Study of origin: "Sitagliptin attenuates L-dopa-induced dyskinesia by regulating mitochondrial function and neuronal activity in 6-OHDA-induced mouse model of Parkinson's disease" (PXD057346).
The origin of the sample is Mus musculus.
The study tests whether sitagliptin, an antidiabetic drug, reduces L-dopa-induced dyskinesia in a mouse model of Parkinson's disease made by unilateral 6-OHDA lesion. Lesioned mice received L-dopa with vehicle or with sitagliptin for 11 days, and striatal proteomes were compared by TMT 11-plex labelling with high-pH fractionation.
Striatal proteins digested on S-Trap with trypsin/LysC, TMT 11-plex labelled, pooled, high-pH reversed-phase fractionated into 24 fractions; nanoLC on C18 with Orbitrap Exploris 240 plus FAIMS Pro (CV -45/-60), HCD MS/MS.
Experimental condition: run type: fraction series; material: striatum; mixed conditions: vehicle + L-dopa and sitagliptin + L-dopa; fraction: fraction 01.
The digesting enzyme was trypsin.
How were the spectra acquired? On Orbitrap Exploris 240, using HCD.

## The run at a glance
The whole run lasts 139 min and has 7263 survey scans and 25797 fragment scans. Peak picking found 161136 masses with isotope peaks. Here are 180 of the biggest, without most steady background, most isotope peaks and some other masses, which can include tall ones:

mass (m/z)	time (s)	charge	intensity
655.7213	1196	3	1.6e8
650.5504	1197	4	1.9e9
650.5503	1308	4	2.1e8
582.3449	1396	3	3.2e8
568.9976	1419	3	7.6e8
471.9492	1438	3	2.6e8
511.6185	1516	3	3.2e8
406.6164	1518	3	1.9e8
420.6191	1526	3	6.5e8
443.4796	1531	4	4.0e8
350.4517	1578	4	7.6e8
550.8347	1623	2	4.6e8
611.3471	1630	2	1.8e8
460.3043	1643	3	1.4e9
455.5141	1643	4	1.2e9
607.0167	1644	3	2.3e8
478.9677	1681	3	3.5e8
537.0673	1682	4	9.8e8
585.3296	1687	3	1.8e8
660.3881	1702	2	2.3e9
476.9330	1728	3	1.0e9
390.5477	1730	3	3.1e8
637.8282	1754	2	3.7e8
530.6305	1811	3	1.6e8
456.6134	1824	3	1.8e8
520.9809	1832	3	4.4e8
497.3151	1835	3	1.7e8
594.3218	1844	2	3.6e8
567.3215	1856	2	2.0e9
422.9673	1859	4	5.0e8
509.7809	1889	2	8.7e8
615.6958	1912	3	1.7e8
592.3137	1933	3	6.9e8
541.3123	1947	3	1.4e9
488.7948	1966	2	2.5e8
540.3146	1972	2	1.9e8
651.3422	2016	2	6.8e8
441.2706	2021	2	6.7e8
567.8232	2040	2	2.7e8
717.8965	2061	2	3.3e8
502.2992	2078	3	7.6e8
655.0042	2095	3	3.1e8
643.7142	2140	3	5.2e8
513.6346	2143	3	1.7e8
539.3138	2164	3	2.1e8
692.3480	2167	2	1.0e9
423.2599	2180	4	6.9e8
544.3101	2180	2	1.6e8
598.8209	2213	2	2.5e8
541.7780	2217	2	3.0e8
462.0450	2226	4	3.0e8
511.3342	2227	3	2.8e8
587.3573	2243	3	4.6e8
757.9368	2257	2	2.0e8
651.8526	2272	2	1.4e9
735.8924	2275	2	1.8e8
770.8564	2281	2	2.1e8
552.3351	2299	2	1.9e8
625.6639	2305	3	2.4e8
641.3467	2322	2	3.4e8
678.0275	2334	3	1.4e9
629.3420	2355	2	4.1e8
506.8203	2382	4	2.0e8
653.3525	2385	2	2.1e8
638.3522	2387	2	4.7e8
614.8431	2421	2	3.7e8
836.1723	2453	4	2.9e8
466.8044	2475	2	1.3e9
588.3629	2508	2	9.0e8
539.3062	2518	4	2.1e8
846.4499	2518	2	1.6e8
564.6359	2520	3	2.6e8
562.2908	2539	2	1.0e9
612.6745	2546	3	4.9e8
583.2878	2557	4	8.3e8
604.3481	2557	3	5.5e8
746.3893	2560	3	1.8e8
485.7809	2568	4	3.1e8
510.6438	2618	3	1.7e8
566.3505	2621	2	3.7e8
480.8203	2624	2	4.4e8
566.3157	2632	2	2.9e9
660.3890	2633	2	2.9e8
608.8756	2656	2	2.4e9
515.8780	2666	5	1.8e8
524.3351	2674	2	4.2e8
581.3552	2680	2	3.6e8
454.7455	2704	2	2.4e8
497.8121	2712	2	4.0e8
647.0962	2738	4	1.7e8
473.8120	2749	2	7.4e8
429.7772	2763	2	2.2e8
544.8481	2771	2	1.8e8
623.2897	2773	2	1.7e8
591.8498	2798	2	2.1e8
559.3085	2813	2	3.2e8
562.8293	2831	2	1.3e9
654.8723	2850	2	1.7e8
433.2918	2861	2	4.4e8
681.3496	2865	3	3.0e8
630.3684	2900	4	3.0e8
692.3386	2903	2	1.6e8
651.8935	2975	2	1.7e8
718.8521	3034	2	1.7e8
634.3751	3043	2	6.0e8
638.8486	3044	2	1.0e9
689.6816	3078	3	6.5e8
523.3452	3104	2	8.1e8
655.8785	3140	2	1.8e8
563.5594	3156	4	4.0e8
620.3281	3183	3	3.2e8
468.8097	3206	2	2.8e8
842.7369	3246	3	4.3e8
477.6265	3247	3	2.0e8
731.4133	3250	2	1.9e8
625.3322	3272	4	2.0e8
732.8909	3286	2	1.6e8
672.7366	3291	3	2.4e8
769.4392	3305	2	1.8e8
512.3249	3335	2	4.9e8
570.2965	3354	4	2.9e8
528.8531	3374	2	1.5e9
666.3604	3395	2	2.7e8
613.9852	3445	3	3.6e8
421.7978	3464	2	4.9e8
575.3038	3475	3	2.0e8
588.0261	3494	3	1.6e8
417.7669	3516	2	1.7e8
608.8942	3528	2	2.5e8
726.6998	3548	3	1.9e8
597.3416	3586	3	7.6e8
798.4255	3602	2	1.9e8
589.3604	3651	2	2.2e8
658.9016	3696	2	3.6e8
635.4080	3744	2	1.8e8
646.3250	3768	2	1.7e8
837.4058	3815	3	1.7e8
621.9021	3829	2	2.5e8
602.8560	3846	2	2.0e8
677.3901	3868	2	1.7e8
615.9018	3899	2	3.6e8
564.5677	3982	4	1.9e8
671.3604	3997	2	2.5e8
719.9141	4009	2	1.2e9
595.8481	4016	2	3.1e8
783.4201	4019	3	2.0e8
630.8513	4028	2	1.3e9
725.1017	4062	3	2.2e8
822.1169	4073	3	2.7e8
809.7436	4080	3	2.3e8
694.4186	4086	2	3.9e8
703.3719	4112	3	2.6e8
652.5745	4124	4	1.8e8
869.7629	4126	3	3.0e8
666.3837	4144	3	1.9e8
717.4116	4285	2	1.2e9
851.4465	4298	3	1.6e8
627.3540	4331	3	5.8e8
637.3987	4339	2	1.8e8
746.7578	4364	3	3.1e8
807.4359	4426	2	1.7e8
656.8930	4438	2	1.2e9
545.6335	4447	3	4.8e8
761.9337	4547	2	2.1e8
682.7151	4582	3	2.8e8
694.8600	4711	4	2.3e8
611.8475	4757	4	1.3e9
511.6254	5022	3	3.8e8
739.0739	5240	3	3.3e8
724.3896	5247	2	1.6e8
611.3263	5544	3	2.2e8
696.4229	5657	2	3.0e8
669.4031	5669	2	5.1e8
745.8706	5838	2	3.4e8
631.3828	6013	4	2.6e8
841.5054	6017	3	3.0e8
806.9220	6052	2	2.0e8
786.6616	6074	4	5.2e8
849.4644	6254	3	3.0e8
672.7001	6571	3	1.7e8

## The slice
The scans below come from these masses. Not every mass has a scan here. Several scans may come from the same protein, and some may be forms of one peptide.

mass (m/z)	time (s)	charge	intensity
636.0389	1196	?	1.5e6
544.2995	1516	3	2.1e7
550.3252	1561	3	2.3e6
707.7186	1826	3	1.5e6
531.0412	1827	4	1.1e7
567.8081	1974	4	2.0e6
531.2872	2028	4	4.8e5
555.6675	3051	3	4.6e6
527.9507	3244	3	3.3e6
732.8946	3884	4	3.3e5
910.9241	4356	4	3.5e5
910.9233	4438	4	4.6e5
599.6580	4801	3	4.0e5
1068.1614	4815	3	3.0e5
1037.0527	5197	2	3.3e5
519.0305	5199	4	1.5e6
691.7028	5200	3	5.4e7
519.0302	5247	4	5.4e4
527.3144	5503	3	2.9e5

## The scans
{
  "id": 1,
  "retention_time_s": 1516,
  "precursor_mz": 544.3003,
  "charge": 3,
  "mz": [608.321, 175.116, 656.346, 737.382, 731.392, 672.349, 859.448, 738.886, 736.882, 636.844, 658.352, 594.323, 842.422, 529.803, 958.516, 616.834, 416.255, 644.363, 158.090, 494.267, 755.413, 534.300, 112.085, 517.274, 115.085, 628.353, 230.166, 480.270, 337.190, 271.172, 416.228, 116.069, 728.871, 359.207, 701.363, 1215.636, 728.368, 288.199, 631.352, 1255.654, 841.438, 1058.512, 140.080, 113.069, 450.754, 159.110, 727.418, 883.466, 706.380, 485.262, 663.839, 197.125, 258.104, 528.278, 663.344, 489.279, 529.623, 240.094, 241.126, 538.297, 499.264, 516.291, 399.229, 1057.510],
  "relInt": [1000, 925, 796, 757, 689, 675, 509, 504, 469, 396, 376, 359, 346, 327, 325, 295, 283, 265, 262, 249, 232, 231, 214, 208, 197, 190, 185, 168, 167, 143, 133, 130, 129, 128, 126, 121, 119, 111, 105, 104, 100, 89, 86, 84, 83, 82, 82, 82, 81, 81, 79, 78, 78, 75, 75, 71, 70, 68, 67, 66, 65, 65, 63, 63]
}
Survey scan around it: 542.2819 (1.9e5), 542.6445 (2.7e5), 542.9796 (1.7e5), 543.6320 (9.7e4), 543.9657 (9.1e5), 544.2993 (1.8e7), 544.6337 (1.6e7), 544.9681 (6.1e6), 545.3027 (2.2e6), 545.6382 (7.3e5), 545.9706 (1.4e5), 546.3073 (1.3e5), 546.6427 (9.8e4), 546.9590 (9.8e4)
Possible identities:
* [TMT6plex]-EGTRVQSVEQIR (0.99)
Protein: C-terminal-binding protein 1 (Ctbp1, O88712) (or a close relative)
Peak labels: imm R-17 = 112.085 | y1-17 = 158.090 | y1 = 175.116 | cleaved tag = 230.166 | internal EQ-18 = 240.094 | internal EQ = 258.104 | y2-17 = 271.172 | y2 = 288.199 | b4^2+ = 337.190 | b1 = 359.207 | y3-17 = 399.229 | b2 = 416.228 | y3 = 416.255 | b6^2+ = 450.754 | b7-18^2+ = 485.262 | a3 = 489.279 | b7^2+ = 494.267 | b3-18 = 499.264 | b3 = 517.274 | precursor-18^3+ = 538.297 | b9^2+ = 608.321 | y11^2+ = 636.844 | y5 = 644.363 | b4-17 = 656.346 | b10-18^2+ = 663.344 | b10-17^2+ = 663.839 | b10^2+ = 672.349 | y6 = 731.392 | b5-17 = 755.413 | y7-18 = 841.438 | y7-17 = 842.422 | y7 = 859.448 | b6-17 = 883.466 | y8 = 958.516 | b9 = 1215.636 | y11-17 = 1255.654

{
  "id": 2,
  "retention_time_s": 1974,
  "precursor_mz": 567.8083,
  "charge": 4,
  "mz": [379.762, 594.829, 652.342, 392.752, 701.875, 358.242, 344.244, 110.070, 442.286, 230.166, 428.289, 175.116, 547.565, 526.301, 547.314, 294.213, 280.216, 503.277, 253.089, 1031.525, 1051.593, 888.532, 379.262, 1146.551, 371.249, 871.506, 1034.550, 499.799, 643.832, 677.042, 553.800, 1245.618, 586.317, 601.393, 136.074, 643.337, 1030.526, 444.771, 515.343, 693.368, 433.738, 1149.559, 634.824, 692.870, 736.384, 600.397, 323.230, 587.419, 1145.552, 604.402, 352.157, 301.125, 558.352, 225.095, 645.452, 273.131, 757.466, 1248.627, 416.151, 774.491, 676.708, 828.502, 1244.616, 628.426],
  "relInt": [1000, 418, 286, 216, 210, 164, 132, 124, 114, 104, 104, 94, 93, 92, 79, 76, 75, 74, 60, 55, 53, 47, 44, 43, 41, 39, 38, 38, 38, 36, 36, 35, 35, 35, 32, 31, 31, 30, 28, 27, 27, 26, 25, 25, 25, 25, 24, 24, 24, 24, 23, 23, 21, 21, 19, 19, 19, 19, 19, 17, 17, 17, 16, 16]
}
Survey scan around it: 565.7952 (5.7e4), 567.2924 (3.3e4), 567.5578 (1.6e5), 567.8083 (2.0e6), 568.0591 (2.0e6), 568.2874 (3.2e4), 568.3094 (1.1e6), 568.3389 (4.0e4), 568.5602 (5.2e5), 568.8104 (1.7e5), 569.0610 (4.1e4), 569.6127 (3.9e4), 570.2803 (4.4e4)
Possible identities:
* [TMT6plex]-K[TMT6plex]QC[Trioxidation]VDHYNEIK[TMT6plex]R (0.90)
Protein: NADH dehydrogenase [ubiquinone] 1 alpha subcomplex subunit 10, mitochondrial (Ndufa10, Q99LC3)
Peak labels: imm H = 110.070 | imm Y = 136.074 | y1 = 175.116 | internal DH-28 = 225.095 | cleaved tag = 230.166 | internal DH = 253.089 | internal HY-28 = 273.131 | b1^2+ = 294.213 | internal HY = 301.125 | y3^2+ = 323.230 | internal VDH = 352.157 | b2^2+ = 358.242 | internal DHY = 416.151 | b3^2+ = 433.738 | y5^2+ = 444.771 | y2-17 = 515.343 | y6^2+ = 526.301 | y7-17^2+ = 586.317 | b1 = 587.419 | y7^2+ = 594.829 | y3-17 = 628.426 | y8-18^2+ = 643.337 | y8-17^2+ = 643.832 | y3 = 645.452 | y8^2+ = 652.342 | y9-18^2+ = 692.870 | y9-17^2+ = 693.368 | y9^2+ = 701.875 | y4-17 = 757.466 | y4 = 774.491 | y5-17 = 871.506 | y5 = 888.532 | y6 = 1051.593

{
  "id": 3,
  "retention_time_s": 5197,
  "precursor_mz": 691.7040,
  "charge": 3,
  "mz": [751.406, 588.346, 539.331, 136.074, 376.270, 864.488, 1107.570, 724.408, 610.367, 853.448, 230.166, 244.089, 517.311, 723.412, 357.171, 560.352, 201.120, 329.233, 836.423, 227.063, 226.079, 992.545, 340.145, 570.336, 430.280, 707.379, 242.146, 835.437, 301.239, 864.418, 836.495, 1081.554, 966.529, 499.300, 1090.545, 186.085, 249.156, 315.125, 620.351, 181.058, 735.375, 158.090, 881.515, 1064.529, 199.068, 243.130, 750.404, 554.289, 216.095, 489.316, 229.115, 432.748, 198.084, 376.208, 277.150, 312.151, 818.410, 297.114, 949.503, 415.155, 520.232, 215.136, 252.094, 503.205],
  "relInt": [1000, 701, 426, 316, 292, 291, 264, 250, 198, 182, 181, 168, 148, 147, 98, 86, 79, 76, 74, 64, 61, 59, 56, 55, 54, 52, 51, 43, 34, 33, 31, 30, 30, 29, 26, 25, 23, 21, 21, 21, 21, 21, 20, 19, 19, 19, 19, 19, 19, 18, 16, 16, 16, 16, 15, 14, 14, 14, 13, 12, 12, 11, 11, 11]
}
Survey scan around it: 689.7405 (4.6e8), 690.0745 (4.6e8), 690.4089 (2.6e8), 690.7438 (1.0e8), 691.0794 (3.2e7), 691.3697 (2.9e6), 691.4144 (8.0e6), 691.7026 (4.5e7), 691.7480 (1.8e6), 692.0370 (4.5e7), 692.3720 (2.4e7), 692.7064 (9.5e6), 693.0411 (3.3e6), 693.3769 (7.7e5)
Possible identities:
* [TMT6plex]-VTSAYLQDIENAYK[TMT6plex] (0.99)
Protein: NADH dehydrogenase [ubiquinone] 1 alpha subcomplex subunit 10, mitochondrial (Ndufa10, Q99LC3)
Peak labels: imm Y = 136.074 | internal NA-28 = 158.090 | internal NA = 186.085 | internal DI-28 = 201.120 | internal IE-28 = 215.136 | internal QD-28 = 216.095 | internal DI = 229.115 | cleaved tag = 230.166 | internal LQ = 242.146 | internal IE = 243.130 | internal QD = 244.089 | internal YL-28 = 249.156 | internal YL = 277.150 | internal ENA-18 = 297.114 | a1 = 301.239 | internal ENA = 315.125 | b1 = 329.233 | internal LQD = 357.171 | y1 = 376.270 | b2 = 430.280 | a3 = 489.316 | b3-18 = 499.300 | b3 = 517.311 | internal YLQD = 520.232 | y2 = 539.331 | a4 = 560.352 | b4-18 = 570.336 | b4 = 588.346 | y3 = 610.367 | y4-17 = 707.379 | a5 = 723.412 | y4 = 724.408 | b5 = 751.406 | y5-18 = 835.437 | y5-17 = 836.423 | a6 = 836.495 | y5 = 853.448 | y13-17^2+ = 864.418 | b6 = 864.488 | y6-17 = 949.503 | y6 = 966.529 | b7 = 992.545 | y7-17 = 1064.529 | y7 = 1081.554 | b8-17 = 1090.545 | b8 = 1107.570

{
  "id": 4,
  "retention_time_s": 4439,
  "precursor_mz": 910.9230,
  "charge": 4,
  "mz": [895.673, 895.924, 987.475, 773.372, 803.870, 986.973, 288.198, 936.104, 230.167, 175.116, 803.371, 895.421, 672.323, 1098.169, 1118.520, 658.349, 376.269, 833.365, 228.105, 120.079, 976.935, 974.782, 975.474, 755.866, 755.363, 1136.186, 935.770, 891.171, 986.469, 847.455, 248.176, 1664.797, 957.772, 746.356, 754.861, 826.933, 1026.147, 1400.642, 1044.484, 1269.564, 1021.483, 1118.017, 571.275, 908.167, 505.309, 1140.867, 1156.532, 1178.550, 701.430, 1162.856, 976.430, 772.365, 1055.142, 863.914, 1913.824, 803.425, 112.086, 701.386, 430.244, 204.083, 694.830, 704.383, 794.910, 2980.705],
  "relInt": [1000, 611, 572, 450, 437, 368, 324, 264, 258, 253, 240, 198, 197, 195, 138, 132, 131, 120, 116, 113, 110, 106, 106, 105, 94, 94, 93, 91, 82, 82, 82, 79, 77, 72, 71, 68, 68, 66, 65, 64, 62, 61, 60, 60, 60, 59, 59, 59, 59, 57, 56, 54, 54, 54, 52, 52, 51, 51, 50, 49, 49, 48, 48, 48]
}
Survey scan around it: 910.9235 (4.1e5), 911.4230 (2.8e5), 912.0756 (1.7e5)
Possible identities:
* [TMT6plex]-AELDDLRGEDFN[Deamidated]GSSNPLM[Oxidation]REQSESLSELR (0.40)
Protein: Microtubule cross-linking factor 3 (Mtcl3, Q6NZL0), if the peptide is right
Peak labels: imm R-17 = 112.086 | imm F = 120.079 | y1 = 175.116 | cleaved tag = 230.167 | y2 = 288.198 | b2 = 430.244 | b4 = 658.349 | b10^2+ = 672.323 | y6 = 704.383 | b5-18 = 755.363 | b5 = 773.372 | b12^2+ = 803.371 | b12^2+ 13C = 803.870

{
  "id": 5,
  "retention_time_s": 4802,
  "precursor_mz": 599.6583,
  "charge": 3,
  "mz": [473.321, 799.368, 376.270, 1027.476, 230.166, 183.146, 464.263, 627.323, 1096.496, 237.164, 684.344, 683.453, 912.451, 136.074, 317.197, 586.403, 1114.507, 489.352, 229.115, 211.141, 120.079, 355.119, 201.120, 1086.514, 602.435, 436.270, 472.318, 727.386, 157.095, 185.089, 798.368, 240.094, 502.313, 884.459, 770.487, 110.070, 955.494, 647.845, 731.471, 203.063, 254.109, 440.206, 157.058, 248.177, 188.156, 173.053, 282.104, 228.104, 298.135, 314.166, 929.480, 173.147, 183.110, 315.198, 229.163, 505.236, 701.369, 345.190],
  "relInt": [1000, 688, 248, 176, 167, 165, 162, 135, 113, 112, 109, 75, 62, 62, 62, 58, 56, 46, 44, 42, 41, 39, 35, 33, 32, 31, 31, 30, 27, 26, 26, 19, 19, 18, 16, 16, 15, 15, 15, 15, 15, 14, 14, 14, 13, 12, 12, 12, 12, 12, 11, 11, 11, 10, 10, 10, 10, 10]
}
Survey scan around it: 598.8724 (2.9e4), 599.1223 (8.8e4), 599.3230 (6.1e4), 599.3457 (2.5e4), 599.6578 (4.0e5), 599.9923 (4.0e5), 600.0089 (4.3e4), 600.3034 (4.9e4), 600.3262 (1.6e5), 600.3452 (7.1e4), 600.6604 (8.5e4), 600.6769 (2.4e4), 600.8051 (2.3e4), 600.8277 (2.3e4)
Possible identities:
* [TMT6plex]-SFYGDLDSPLPK[TMT6plex] (0.99)
Protein: Microtubule cross-linking factor 3 (Mtcl3, Q6NZL0)
Peak labels: imm F = 120.079 | imm Y = 136.074 | internal SP-28 = 157.095 | internal GD = 173.053 | internal PL-28 = 183.146 | internal SP = 185.089 | internal DL-28 = 201.120 | internal DS = 203.063 | internal PL = 211.141 | internal DL = 229.115 | cleaved tag = 230.166 | y2^2+ = 237.164 | b1 = 317.197 | y1 = 376.270 | a2 = 436.270 | b2 = 464.263 | y2 = 473.321 | y3 = 586.403 | b3 = 627.323 | y4 = 683.453 | b4 = 684.344 | y5 = 770.487 | b5 = 799.368 | a6 = 884.459 | b6 = 912.451 | b7 = 1027.476 | a8 = 1086.514 | b8-18 = 1096.496 | b8 = 1114.507

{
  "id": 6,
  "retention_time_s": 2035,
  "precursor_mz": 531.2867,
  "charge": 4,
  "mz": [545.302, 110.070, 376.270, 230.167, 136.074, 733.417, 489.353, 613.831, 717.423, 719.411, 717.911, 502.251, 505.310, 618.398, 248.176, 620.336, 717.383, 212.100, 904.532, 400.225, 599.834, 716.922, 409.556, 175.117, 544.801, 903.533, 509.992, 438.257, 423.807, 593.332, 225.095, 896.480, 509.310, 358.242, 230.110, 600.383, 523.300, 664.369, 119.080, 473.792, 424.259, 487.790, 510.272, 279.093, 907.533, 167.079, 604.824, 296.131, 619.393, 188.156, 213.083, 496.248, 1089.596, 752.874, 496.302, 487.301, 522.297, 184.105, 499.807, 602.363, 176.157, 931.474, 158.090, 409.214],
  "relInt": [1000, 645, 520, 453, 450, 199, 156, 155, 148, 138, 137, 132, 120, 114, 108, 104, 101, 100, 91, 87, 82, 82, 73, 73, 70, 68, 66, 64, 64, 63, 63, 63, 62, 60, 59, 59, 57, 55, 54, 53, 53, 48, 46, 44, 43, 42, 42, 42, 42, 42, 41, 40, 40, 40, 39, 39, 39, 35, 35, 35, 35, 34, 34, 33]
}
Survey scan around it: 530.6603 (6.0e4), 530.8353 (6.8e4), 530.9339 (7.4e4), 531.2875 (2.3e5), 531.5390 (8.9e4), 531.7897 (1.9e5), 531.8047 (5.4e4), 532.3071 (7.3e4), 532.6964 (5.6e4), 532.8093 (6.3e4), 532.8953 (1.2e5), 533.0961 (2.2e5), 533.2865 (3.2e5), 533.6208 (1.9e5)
Possible identities:
* [TMT6plex]-K[TMT6plex]QC[Carbamidomethyl]VDHYN[Deamidated]EIK[TMT6plex] (0.99)
Protein: NADH dehydrogenase [ubiquinone] 1 alpha subcomplex subunit 10, mitochondrial (Ndufa10, Q99LC3)
Peak labels: imm H = 110.070 | imm Y = 136.074 | cleaved tag = 230.167 | internal YN[Deamidated] = 279.093 | b2^2+ = 358.242 | y1 = 376.270 | b6^3+ = 409.556 | b3^2+ = 438.257 | b4^2+ = 487.790 | y2 = 489.353 | b8^3+ = 502.251 | b5^2+ = 545.302 | y3-18 = 600.383 | b6-18^2+ = 604.824 | b6^2+ = 613.831 | y3 = 618.398 | y4 = 733.417 | b8^2+ = 752.874 | y5 = 896.480 | b5 = 1089.596

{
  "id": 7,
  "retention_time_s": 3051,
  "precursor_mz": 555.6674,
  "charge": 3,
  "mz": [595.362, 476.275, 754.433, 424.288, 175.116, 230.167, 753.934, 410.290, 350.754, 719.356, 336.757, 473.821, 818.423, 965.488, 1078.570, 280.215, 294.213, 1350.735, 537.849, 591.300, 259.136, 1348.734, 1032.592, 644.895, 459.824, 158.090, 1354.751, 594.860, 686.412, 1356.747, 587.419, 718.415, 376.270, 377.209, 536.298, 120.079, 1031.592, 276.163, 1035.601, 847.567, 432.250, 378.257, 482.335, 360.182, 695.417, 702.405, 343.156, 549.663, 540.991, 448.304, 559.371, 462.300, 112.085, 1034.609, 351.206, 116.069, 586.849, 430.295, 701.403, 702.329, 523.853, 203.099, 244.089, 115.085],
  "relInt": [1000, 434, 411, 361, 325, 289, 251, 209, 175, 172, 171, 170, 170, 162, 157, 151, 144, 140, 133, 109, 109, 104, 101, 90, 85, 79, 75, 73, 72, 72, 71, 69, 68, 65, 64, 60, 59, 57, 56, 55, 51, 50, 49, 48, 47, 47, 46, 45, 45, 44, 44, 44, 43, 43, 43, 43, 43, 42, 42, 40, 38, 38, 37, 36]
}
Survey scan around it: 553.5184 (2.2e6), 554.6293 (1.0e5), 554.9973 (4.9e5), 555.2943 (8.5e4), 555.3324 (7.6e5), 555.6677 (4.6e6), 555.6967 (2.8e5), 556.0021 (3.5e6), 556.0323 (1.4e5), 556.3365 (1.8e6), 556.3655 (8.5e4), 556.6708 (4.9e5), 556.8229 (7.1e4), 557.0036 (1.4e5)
Possible identities:
* [TMT6plex]-K[TMT6plex]LFVQDVTTR (0.99)
Protein: Kinesin heavy chain isoform 5A (Kif5a, P33175)
Peak labels: imm R-17 = 112.085 | imm F = 120.079 | y1-17 = 158.090 | y1 = 175.116 | internal TT = 203.099 | cleaved tag = 230.167 | internal QD = 244.089 | y2-17 = 259.136 | y2 = 276.163 | b1^2+ = 294.213 | internal VQD = 343.156 | b2^2+ = 350.754 | y6^2+ = 360.182 | y3 = 377.209 | b3^2+ = 424.288 | b4^2+ = 473.821 | y4 = 476.275 | b5^2+ = 537.849 | precursor-18^3+ = 549.663 | b6-17^2+ = 586.849 | b1 = 587.419 | y5 = 591.300 | b6^2+ = 595.362 | b7^2+ = 644.895 | b8-18^2+ = 686.412 | b8^2+ = 695.417 | y6-17 = 702.329 | y6 = 719.356 | y7 = 818.423 | b3 = 847.567 | y8 = 965.488 | y9 = 1078.570

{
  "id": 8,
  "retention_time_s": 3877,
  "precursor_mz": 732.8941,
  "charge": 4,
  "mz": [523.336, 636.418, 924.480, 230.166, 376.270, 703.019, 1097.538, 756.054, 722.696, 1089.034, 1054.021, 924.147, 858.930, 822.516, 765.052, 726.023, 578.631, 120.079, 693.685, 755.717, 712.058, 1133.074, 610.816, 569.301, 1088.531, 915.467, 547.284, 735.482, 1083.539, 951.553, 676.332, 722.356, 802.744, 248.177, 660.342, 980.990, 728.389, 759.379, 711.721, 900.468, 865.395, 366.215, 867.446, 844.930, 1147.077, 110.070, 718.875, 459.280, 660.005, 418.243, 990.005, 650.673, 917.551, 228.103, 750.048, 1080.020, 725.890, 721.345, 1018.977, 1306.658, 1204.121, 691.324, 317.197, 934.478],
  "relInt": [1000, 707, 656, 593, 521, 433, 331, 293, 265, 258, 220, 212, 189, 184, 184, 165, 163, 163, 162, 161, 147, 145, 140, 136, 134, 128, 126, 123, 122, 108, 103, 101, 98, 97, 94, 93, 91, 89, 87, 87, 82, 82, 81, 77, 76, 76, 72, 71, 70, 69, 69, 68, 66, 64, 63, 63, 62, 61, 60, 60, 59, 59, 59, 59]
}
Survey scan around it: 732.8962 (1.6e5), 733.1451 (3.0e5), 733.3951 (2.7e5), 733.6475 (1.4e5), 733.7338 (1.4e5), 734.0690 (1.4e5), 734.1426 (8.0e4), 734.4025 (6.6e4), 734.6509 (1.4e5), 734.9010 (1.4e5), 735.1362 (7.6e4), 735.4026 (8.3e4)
Possible identities:
* [TMT6plex]-STESSSGPK[TMT6plex]REEIMESVLFK[TMT6plex] (0.99)
Protein: Ataxin-2 (Atxn2, O70305)
Peak labels: imm F = 120.079 | cleaved tag = 230.166 | b1 = 317.197 | y1 = 376.270 | b2 = 418.243 | y2 = 523.336 | b3 = 547.284 | b12^3+ = 578.631 | y3 = 636.418 | b14^3+ = 660.005 | b14^3+ 13C = 660.342 | b15^3+ = 703.019 | y10-17^2+ = 718.875 | b5 = 721.345 | precursor-18^4+ = 728.389 | y4 = 735.482 | b17^3+ = 765.052 | b18^3+ = 802.744 | y5 = 822.516 | b12-17^2+ = 858.930 | b7 = 865.395 | b12^2+ = 867.446 | b13-17^2+ = 915.467 | y6 = 951.553 | b14-17^2+ = 980.990 | b15^2+ = 1054.021 | b16-18^2+ = 1088.531 | b16-17^2+ = 1089.034 | b16^2+ = 1097.538 | b17^2+ = 1147.077

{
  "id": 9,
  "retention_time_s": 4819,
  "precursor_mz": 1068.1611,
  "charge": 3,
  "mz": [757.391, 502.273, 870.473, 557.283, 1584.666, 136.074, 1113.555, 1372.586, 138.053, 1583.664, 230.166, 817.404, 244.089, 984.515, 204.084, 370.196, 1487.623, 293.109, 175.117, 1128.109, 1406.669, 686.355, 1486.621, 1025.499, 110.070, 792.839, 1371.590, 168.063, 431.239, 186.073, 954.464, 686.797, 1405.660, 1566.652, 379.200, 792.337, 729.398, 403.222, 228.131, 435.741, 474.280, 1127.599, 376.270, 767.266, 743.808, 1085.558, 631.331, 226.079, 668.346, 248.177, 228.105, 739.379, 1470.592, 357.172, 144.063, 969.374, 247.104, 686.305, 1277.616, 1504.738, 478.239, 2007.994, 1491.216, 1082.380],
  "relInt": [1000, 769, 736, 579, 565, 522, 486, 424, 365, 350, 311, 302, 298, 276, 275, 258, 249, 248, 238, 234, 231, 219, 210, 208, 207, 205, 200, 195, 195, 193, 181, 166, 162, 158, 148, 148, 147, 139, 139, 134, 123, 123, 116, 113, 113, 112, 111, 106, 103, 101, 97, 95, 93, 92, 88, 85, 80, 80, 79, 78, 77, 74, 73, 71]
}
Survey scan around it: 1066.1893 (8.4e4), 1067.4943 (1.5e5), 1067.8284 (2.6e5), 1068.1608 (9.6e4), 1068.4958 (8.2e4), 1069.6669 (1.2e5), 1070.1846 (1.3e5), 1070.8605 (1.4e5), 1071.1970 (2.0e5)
Possible identities:
* [TMT6plex]-NSAPSALNEYEVLPN[Deamidated]GC[Carbamidomethyl]EAHWEVVER isolated at M+2 (0.90)
Protein: TBC1 domain family member 13 (Tbc1d13, Q8R3D1)
Peak labels: imm H = 110.070 | imm Y = 136.074 | y1 = 175.117 | internal NE-18 = 226.079 | internal LN = 228.131 | cleaved tag = 230.166 | internal NE = 244.089 | internal EY = 293.109 | internal LNE = 357.172 | y3 = 403.222 | b2 = 431.239 | a3 = 474.280 | b3 = 502.273 | y5 = 631.331 | b5-18 = 668.346 | y11^2+ = 686.305 | b5 = 686.355 | a6 = 729.398 | b6-18 = 739.379 | y12^2+ = 743.808 | b6 = 757.391 | y13^2+ = 792.337 | y13^2+ 13C = 792.839 | y6 = 817.404 | b7 = 870.473 | y7 = 954.464 | b8 = 984.515 | y8 = 1025.499 | a9 = 1085.558 | b9 = 1113.555 | y11 = 1371.590 | y11 13C = 1372.586 | b11 = 1405.660 | b11 13C = 1406.669 | y12 = 1486.621 | y12 13C = 1487.623 | y13-17 = 1566.652 | y13 = 1583.664 | y13 13C = 1584.666

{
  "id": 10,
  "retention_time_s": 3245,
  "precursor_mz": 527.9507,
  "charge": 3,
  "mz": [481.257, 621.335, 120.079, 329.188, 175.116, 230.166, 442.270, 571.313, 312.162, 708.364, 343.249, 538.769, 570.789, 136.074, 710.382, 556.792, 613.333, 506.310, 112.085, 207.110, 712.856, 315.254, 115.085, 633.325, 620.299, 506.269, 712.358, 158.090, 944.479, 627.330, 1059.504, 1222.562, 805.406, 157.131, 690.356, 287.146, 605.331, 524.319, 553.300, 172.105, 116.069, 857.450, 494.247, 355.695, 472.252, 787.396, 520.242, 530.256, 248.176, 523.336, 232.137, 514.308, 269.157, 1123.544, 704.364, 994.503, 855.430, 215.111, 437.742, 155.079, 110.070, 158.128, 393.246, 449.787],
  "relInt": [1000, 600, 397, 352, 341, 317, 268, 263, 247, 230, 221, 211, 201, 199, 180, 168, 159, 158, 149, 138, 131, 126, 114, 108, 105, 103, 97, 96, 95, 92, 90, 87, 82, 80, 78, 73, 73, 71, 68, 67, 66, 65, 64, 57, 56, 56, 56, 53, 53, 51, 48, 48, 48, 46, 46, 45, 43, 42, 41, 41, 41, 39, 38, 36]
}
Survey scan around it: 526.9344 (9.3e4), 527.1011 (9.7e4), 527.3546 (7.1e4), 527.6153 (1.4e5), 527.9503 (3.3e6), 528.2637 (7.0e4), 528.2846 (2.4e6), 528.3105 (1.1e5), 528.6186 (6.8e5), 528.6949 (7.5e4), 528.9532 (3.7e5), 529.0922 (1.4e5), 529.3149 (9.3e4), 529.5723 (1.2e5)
Possible identities:
* [TMT6plex]-IYN[Deamidated]SFRELPGR (0.99)
Protein: NADH dehydrogenase [ubiquinone] 1 alpha subcomplex subunit 10, mitochondrial (Ndufa10, Q99LC3)
Peak labels: imm R-17 = 112.085 | imm F = 120.079 | imm Y = 136.074 | internal PG = 155.079 | y1-17 = 158.090 | y1 = 175.116 | y2-17 = 215.111 | cleaved tag = 230.166 | y2 = 232.137 | y3-17 = 312.162 | a1 = 315.254 | y3 = 329.188 | b1 = 343.249 | y6-17^2+ = 355.695 | y7^2+ = 437.742 | y4 = 442.270 | y8-18^2+ = 472.252 | y8^2+ = 481.257 | b6^2+ = 506.269 | b2 = 506.310 | internal SFRE = 520.242 | y9-17^2+ = 530.256 | y9^2+ = 538.769 | y5-18 = 553.300 | b7^2+ = 570.789 | y5 = 571.313 | y10^2+ = 620.299 | b3 = 621.335 | b8^2+ = 627.330 | b4-18 = 690.356 | b10^2+ = 704.364 | b4 = 708.364 | y6-17 = 710.382 | b5 = 855.430 | y7-17 = 857.450 | y8-17 = 944.479 | b6-17 = 994.503 | y9-17 = 1059.504 | b7-17 = 1123.544 | y10-17 = 1222.562

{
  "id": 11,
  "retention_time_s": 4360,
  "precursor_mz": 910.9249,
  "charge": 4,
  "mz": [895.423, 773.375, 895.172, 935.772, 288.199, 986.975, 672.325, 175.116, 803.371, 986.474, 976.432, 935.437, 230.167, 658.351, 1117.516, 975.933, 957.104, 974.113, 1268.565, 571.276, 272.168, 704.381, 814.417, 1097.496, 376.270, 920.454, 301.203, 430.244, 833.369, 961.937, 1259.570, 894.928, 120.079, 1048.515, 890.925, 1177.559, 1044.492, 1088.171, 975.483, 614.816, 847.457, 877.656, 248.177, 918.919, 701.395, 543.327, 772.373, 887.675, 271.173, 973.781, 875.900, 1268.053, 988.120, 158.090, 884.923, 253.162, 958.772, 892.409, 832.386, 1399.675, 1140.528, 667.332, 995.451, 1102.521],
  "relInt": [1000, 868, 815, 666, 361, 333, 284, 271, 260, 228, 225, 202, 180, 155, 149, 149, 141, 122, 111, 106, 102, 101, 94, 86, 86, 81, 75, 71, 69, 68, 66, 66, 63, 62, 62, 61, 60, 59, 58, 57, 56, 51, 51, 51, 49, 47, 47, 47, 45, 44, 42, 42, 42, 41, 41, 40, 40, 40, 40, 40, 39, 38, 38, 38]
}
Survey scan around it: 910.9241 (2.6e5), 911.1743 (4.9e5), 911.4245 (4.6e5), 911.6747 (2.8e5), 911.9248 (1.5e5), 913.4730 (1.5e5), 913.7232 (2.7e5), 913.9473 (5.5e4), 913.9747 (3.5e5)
Possible identities:
* [TMT6plex]-AELDDLRGEDFN[Deamidated]GSSNPLM[Oxidation]REQSESLSELR (0.95)
Protein: Microtubule cross-linking factor 3 (Mtcl3, Q6NZL0)
Peak labels: imm F = 120.079 | y1-17 = 158.090 | y1 = 175.116 | cleaved tag = 230.167 | y2-17 = 271.173 | y2 = 288.199 | b1 = 301.203 | b2 = 430.244 | b3 = 543.327 | b9^2+ = 614.816 | b4 = 658.351 | y11^2+ = 667.332 | b10^2+ = 672.325 | y6 = 704.381 | b5 = 773.375 | b12^2+ = 803.371 | precursor-64^4+ = 894.928 | b15^2+ = 918.919 | y8 = 920.454 | b16^2+ = 975.933 | b16^2+ 13C = 976.432 | y9 = 1048.515 | y10 = 1177.559

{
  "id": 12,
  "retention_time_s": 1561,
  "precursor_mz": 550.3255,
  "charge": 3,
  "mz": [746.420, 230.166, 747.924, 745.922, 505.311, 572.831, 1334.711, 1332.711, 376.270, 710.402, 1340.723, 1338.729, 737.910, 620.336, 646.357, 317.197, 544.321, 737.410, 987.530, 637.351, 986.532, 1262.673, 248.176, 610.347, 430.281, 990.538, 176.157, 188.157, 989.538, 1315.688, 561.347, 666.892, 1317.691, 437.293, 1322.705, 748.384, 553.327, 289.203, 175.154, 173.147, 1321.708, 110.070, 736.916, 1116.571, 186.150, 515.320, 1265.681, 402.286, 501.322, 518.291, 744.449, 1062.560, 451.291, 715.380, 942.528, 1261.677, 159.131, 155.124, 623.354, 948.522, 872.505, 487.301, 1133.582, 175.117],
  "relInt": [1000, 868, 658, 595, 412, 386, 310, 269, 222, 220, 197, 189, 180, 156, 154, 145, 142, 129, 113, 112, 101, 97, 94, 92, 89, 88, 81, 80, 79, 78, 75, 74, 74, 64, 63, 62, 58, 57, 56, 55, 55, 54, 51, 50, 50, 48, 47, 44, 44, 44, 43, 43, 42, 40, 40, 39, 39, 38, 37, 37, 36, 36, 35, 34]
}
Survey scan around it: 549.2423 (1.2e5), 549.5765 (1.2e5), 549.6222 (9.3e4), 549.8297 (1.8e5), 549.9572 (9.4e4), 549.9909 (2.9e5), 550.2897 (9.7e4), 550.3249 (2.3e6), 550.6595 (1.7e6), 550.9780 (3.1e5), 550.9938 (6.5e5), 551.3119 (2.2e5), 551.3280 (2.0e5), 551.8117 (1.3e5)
Possible identities:
* [TMT6plex]-SLNK[TMT6plex]QDEK[TMT6plex] (0.99)
Protein: Peptide chain release factor 1, mitochondrial (Mtrf1, Q8K126)
Peak labels: cleaved tag = 230.166 | a1 = 289.203 | b1 = 317.197 | y1 = 376.270 | a2 = 402.286 | b2 = 430.281 | b4^2+ = 451.291 | y2-18 = 487.301 | y2 = 505.311 | b5^2+ = 515.320 | b3 = 544.321 | y5^2+ = 553.327 | b6^2+ = 572.831 | y6^2+ = 610.347 | y3 = 620.336 | b7^2+ = 637.351 | y7^2+ = 666.892 | internal NK[TMT6plex]QD = 715.380

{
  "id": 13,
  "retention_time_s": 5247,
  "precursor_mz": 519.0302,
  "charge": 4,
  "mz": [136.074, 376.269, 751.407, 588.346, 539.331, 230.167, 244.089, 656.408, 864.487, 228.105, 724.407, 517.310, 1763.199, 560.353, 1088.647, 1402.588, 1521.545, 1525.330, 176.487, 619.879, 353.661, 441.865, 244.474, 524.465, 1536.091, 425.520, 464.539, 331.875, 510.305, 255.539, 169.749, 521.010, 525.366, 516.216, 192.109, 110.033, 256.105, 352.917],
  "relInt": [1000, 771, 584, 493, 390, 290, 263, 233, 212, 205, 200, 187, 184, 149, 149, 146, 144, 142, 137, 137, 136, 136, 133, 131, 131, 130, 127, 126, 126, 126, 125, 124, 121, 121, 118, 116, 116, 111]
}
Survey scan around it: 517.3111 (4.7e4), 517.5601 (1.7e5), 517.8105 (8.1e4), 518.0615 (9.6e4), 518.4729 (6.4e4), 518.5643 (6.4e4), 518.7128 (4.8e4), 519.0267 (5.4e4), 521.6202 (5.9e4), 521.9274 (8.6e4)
The same neutral mass as scan 3, at another charge. Recurring here: that scan's b3, b4, b5, b6, y1, y2 and y4.
Possible identities:
* [TMT6plex]-VTSAYLQDIENAYK[TMT6plex] (0.99)
Protein: NADH dehydrogenase [ubiquinone] 1 alpha subcomplex subunit 10, mitochondrial (Ndufa10, Q99LC3)
Peak labels: imm Y = 136.074 | cleaved tag = 230.167 | internal QD = 244.089 | y1 = 376.269 | b3 = 517.310 | y2 = 539.331 | a4 = 560.353 | b4 = 588.346 | y4 = 724.407 | b5 = 751.407 | b6 = 864.487

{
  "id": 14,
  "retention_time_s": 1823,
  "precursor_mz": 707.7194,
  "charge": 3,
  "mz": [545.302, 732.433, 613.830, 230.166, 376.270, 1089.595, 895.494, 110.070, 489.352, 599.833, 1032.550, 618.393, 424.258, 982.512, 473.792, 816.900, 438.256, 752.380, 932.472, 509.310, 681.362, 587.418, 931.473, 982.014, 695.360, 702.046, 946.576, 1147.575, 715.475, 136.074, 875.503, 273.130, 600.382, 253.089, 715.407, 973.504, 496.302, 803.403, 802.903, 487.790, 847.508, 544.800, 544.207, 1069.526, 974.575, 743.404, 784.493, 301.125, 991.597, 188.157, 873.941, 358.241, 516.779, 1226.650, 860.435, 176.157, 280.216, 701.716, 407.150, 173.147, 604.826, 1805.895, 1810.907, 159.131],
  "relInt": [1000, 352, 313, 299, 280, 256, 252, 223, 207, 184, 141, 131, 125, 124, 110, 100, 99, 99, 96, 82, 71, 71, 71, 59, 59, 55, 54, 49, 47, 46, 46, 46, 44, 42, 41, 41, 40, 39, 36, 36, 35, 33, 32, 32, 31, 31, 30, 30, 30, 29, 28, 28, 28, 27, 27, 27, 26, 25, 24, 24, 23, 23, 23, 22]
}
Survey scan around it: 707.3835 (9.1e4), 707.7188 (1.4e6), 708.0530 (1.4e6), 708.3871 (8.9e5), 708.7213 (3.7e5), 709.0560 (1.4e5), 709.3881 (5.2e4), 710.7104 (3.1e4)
Against scan 6, this peptide measures about 0.98 Da lighter. Recurring here: scan 6's b3^2+, b4^2+, b5, b5^2+, b6^2+, y1, y2 and y3. Shifted by that mass, divided by the ion's charge: that scan's b8^2+ to 752.380, y4 to 732.433, y5 to 895.494.
Possible identities:
* [TMT6plex]-K[TMT6plex]QC[Carbamidomethyl]VDHYNEIK[TMT6plex] (0.99)
Protein: NADH dehydrogenase [ubiquinone] 1 alpha subcomplex subunit 10, mitochondrial (Ndufa10, Q99LC3)
Peak labels: imm H = 110.070 | imm Y = 136.074 | cleaved tag = 230.166 | internal DH = 253.089 | internal HY-28 = 273.130 | internal HY = 301.125 | b2^2+ = 358.241 | y1 = 376.270 | internal YNE = 407.150 | b3^2+ = 438.256 | b4^2+ = 487.790 | y2 = 489.352 | y6^2+ = 516.779 | internal HYNE = 544.207 | b5^2+ = 545.302 | b1 = 587.418 | y3-18 = 600.382 | b6-18^2+ = 604.826 | b6^2+ = 613.830 | y3 = 618.393 | b7^2+ = 695.360 | precursor-18^3+ = 701.716 | precursor-17^3+ = 702.046 | y4-17 = 715.407 | b2 = 715.475 | y4 = 732.433 | b8^2+ = 752.380 | b9^2+ = 816.900 | a3 = 847.508 | b3 = 875.503 | y5 = 895.494 | a4 = 946.576 | b4 = 974.575 | y6 = 1032.550 | b5 = 1089.595 | y7 = 1147.575 | b6 = 1226.650

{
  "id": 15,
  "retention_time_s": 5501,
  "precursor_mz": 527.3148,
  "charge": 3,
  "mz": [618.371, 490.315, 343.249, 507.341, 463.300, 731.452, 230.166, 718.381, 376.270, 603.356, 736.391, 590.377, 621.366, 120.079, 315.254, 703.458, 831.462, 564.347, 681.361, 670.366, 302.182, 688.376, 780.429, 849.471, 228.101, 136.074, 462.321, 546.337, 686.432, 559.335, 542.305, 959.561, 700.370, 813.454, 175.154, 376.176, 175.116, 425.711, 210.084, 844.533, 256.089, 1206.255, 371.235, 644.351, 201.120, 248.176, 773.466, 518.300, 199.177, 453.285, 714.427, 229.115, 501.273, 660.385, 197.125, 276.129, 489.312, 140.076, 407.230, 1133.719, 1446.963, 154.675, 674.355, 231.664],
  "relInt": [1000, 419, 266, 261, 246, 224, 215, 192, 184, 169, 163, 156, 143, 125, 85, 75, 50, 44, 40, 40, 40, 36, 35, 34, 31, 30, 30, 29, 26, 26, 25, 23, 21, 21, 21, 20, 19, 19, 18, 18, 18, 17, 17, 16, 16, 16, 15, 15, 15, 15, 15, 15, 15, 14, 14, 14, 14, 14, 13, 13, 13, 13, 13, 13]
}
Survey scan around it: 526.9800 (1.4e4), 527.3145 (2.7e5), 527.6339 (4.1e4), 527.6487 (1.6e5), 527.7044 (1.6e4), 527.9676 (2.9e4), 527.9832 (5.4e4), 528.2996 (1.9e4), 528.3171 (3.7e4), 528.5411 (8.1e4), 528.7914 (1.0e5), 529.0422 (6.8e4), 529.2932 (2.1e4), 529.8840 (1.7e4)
Possible identities:
* [TMT6plex]-IFQILDGTSK[TMT6plex] (0.99)
Protein: Isoform 3 of Heparan-sulfate 6-O-sulfotransferase 2 (Hs6st2, Q80UW0-3)
Peak labels: imm F = 120.079 | internal LD-28 = 201.120 | internal LD = 229.115 | cleaved tag = 230.166 | internal FQ = 276.129 | y4-18^2+ = 302.182 | a1 = 315.254 | b1 = 343.249 | y1 = 376.270 | a2 = 462.321 | y2 = 463.300 | b2 = 490.315 | y3-18 = 546.337 | y3 = 564.347 | a3 = 590.377 | y4-18 = 603.356 | b3 = 618.371 | y4 = 621.366 | a4 = 703.458 | b4-17 = 714.427 | y5-18 = 718.381 | b4 = 731.452 | y5 = 736.391 | y6-18 = 831.462 | b5 = 844.533 | y6 = 849.471 | b6 = 959.561

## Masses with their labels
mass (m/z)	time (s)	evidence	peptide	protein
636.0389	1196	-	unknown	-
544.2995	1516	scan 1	[TMT6plex]-EGTRVQSVEQIR	Ctbp1 (or a close relative)
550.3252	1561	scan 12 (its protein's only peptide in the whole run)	[TMT6plex]-SLNK[TMT6plex]QDEK[TMT6plex]	Mtrf1 (rests on one peptide)
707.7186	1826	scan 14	[TMT6plex]-K[TMT6plex]QC[Carbamidomethyl]VDHYNEIK[TMT6plex]	Ndufa10
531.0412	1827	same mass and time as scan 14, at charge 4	[TMT6plex]-K[TMT6plex]QC[Carbamidomethyl]VDHYNEIK[TMT6plex]	Ndufa10
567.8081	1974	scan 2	[TMT6plex]-K[TMT6plex]QC[Trioxidation]VDHYNEIK[TMT6plex]R	Ndufa10
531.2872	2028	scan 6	[TMT6plex]-K[TMT6plex]QC[Carbamidomethyl]VDHYN[Deamidated]EIK[TMT6plex]	Ndufa10
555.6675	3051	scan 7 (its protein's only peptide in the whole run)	[TMT6plex]-K[TMT6plex]LFVQDVTTR	Kif5a (rests on one peptide)
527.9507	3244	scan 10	[TMT6plex]-IYN[Deamidated]SFRELPGR	Ndufa10
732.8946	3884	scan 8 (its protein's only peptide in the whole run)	[TMT6plex]-STESSSGPK[TMT6plex]REEIMESVLFK[TMT6plex]	Atxn2 (rests on one peptide)
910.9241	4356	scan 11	[TMT6plex]-AELDDLRGEDFN[Deamidated]GSSNPLM[Oxidation]REQSESLSELR	Mtcl3
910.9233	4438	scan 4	[TMT6plex]-AELDDLRGEDFN[Deamidated]GSSNPLM[Oxidation]REQSESLSELR (only a guess)	Mtcl3, if the peptide is right
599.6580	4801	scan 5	[TMT6plex]-SFYGDLDSPLPK[TMT6plex]	Mtcl3
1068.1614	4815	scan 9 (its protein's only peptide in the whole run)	[TMT6plex]-NSAPSALNEYEVLPN[Deamidated]GC[Carbamidomethyl]EAHWEVVER isolated at M+2	Tbc1d13 (rests on one peptide)
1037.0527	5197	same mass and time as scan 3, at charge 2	[TMT6plex]-VTSAYLQDIENAYK[TMT6plex]	Ndufa10
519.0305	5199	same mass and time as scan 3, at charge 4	[TMT6plex]-VTSAYLQDIENAYK[TMT6plex]	Ndufa10
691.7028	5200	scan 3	[TMT6plex]-VTSAYLQDIENAYK[TMT6plex]	Ndufa10
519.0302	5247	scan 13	[TMT6plex]-VTSAYLQDIENAYK[TMT6plex]	Ndufa10
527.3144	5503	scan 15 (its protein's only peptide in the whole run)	[TMT6plex]-IFQILDGTSK[TMT6plex]	Hs6st2 (rests on one peptide)

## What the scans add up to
- Scans 2, 3, 6, 10, 13 and 14: 4 peptides of NADH dehydrogenase [ubiquinone] 1 alpha subcomplex subunit 10, mitochondrial (Ndufa10, Q99LC3). These scans cover residues 181-192, 229-242 and 327-337 of its 355 residues.
- Scans 5 and 11: 2 peptides of Microtubule cross-linking factor 3 (Mtcl3, Q6NZL0). These scans cover residues 560-571 and 615-644 of its 945 residues. Scan 4 may belong here too.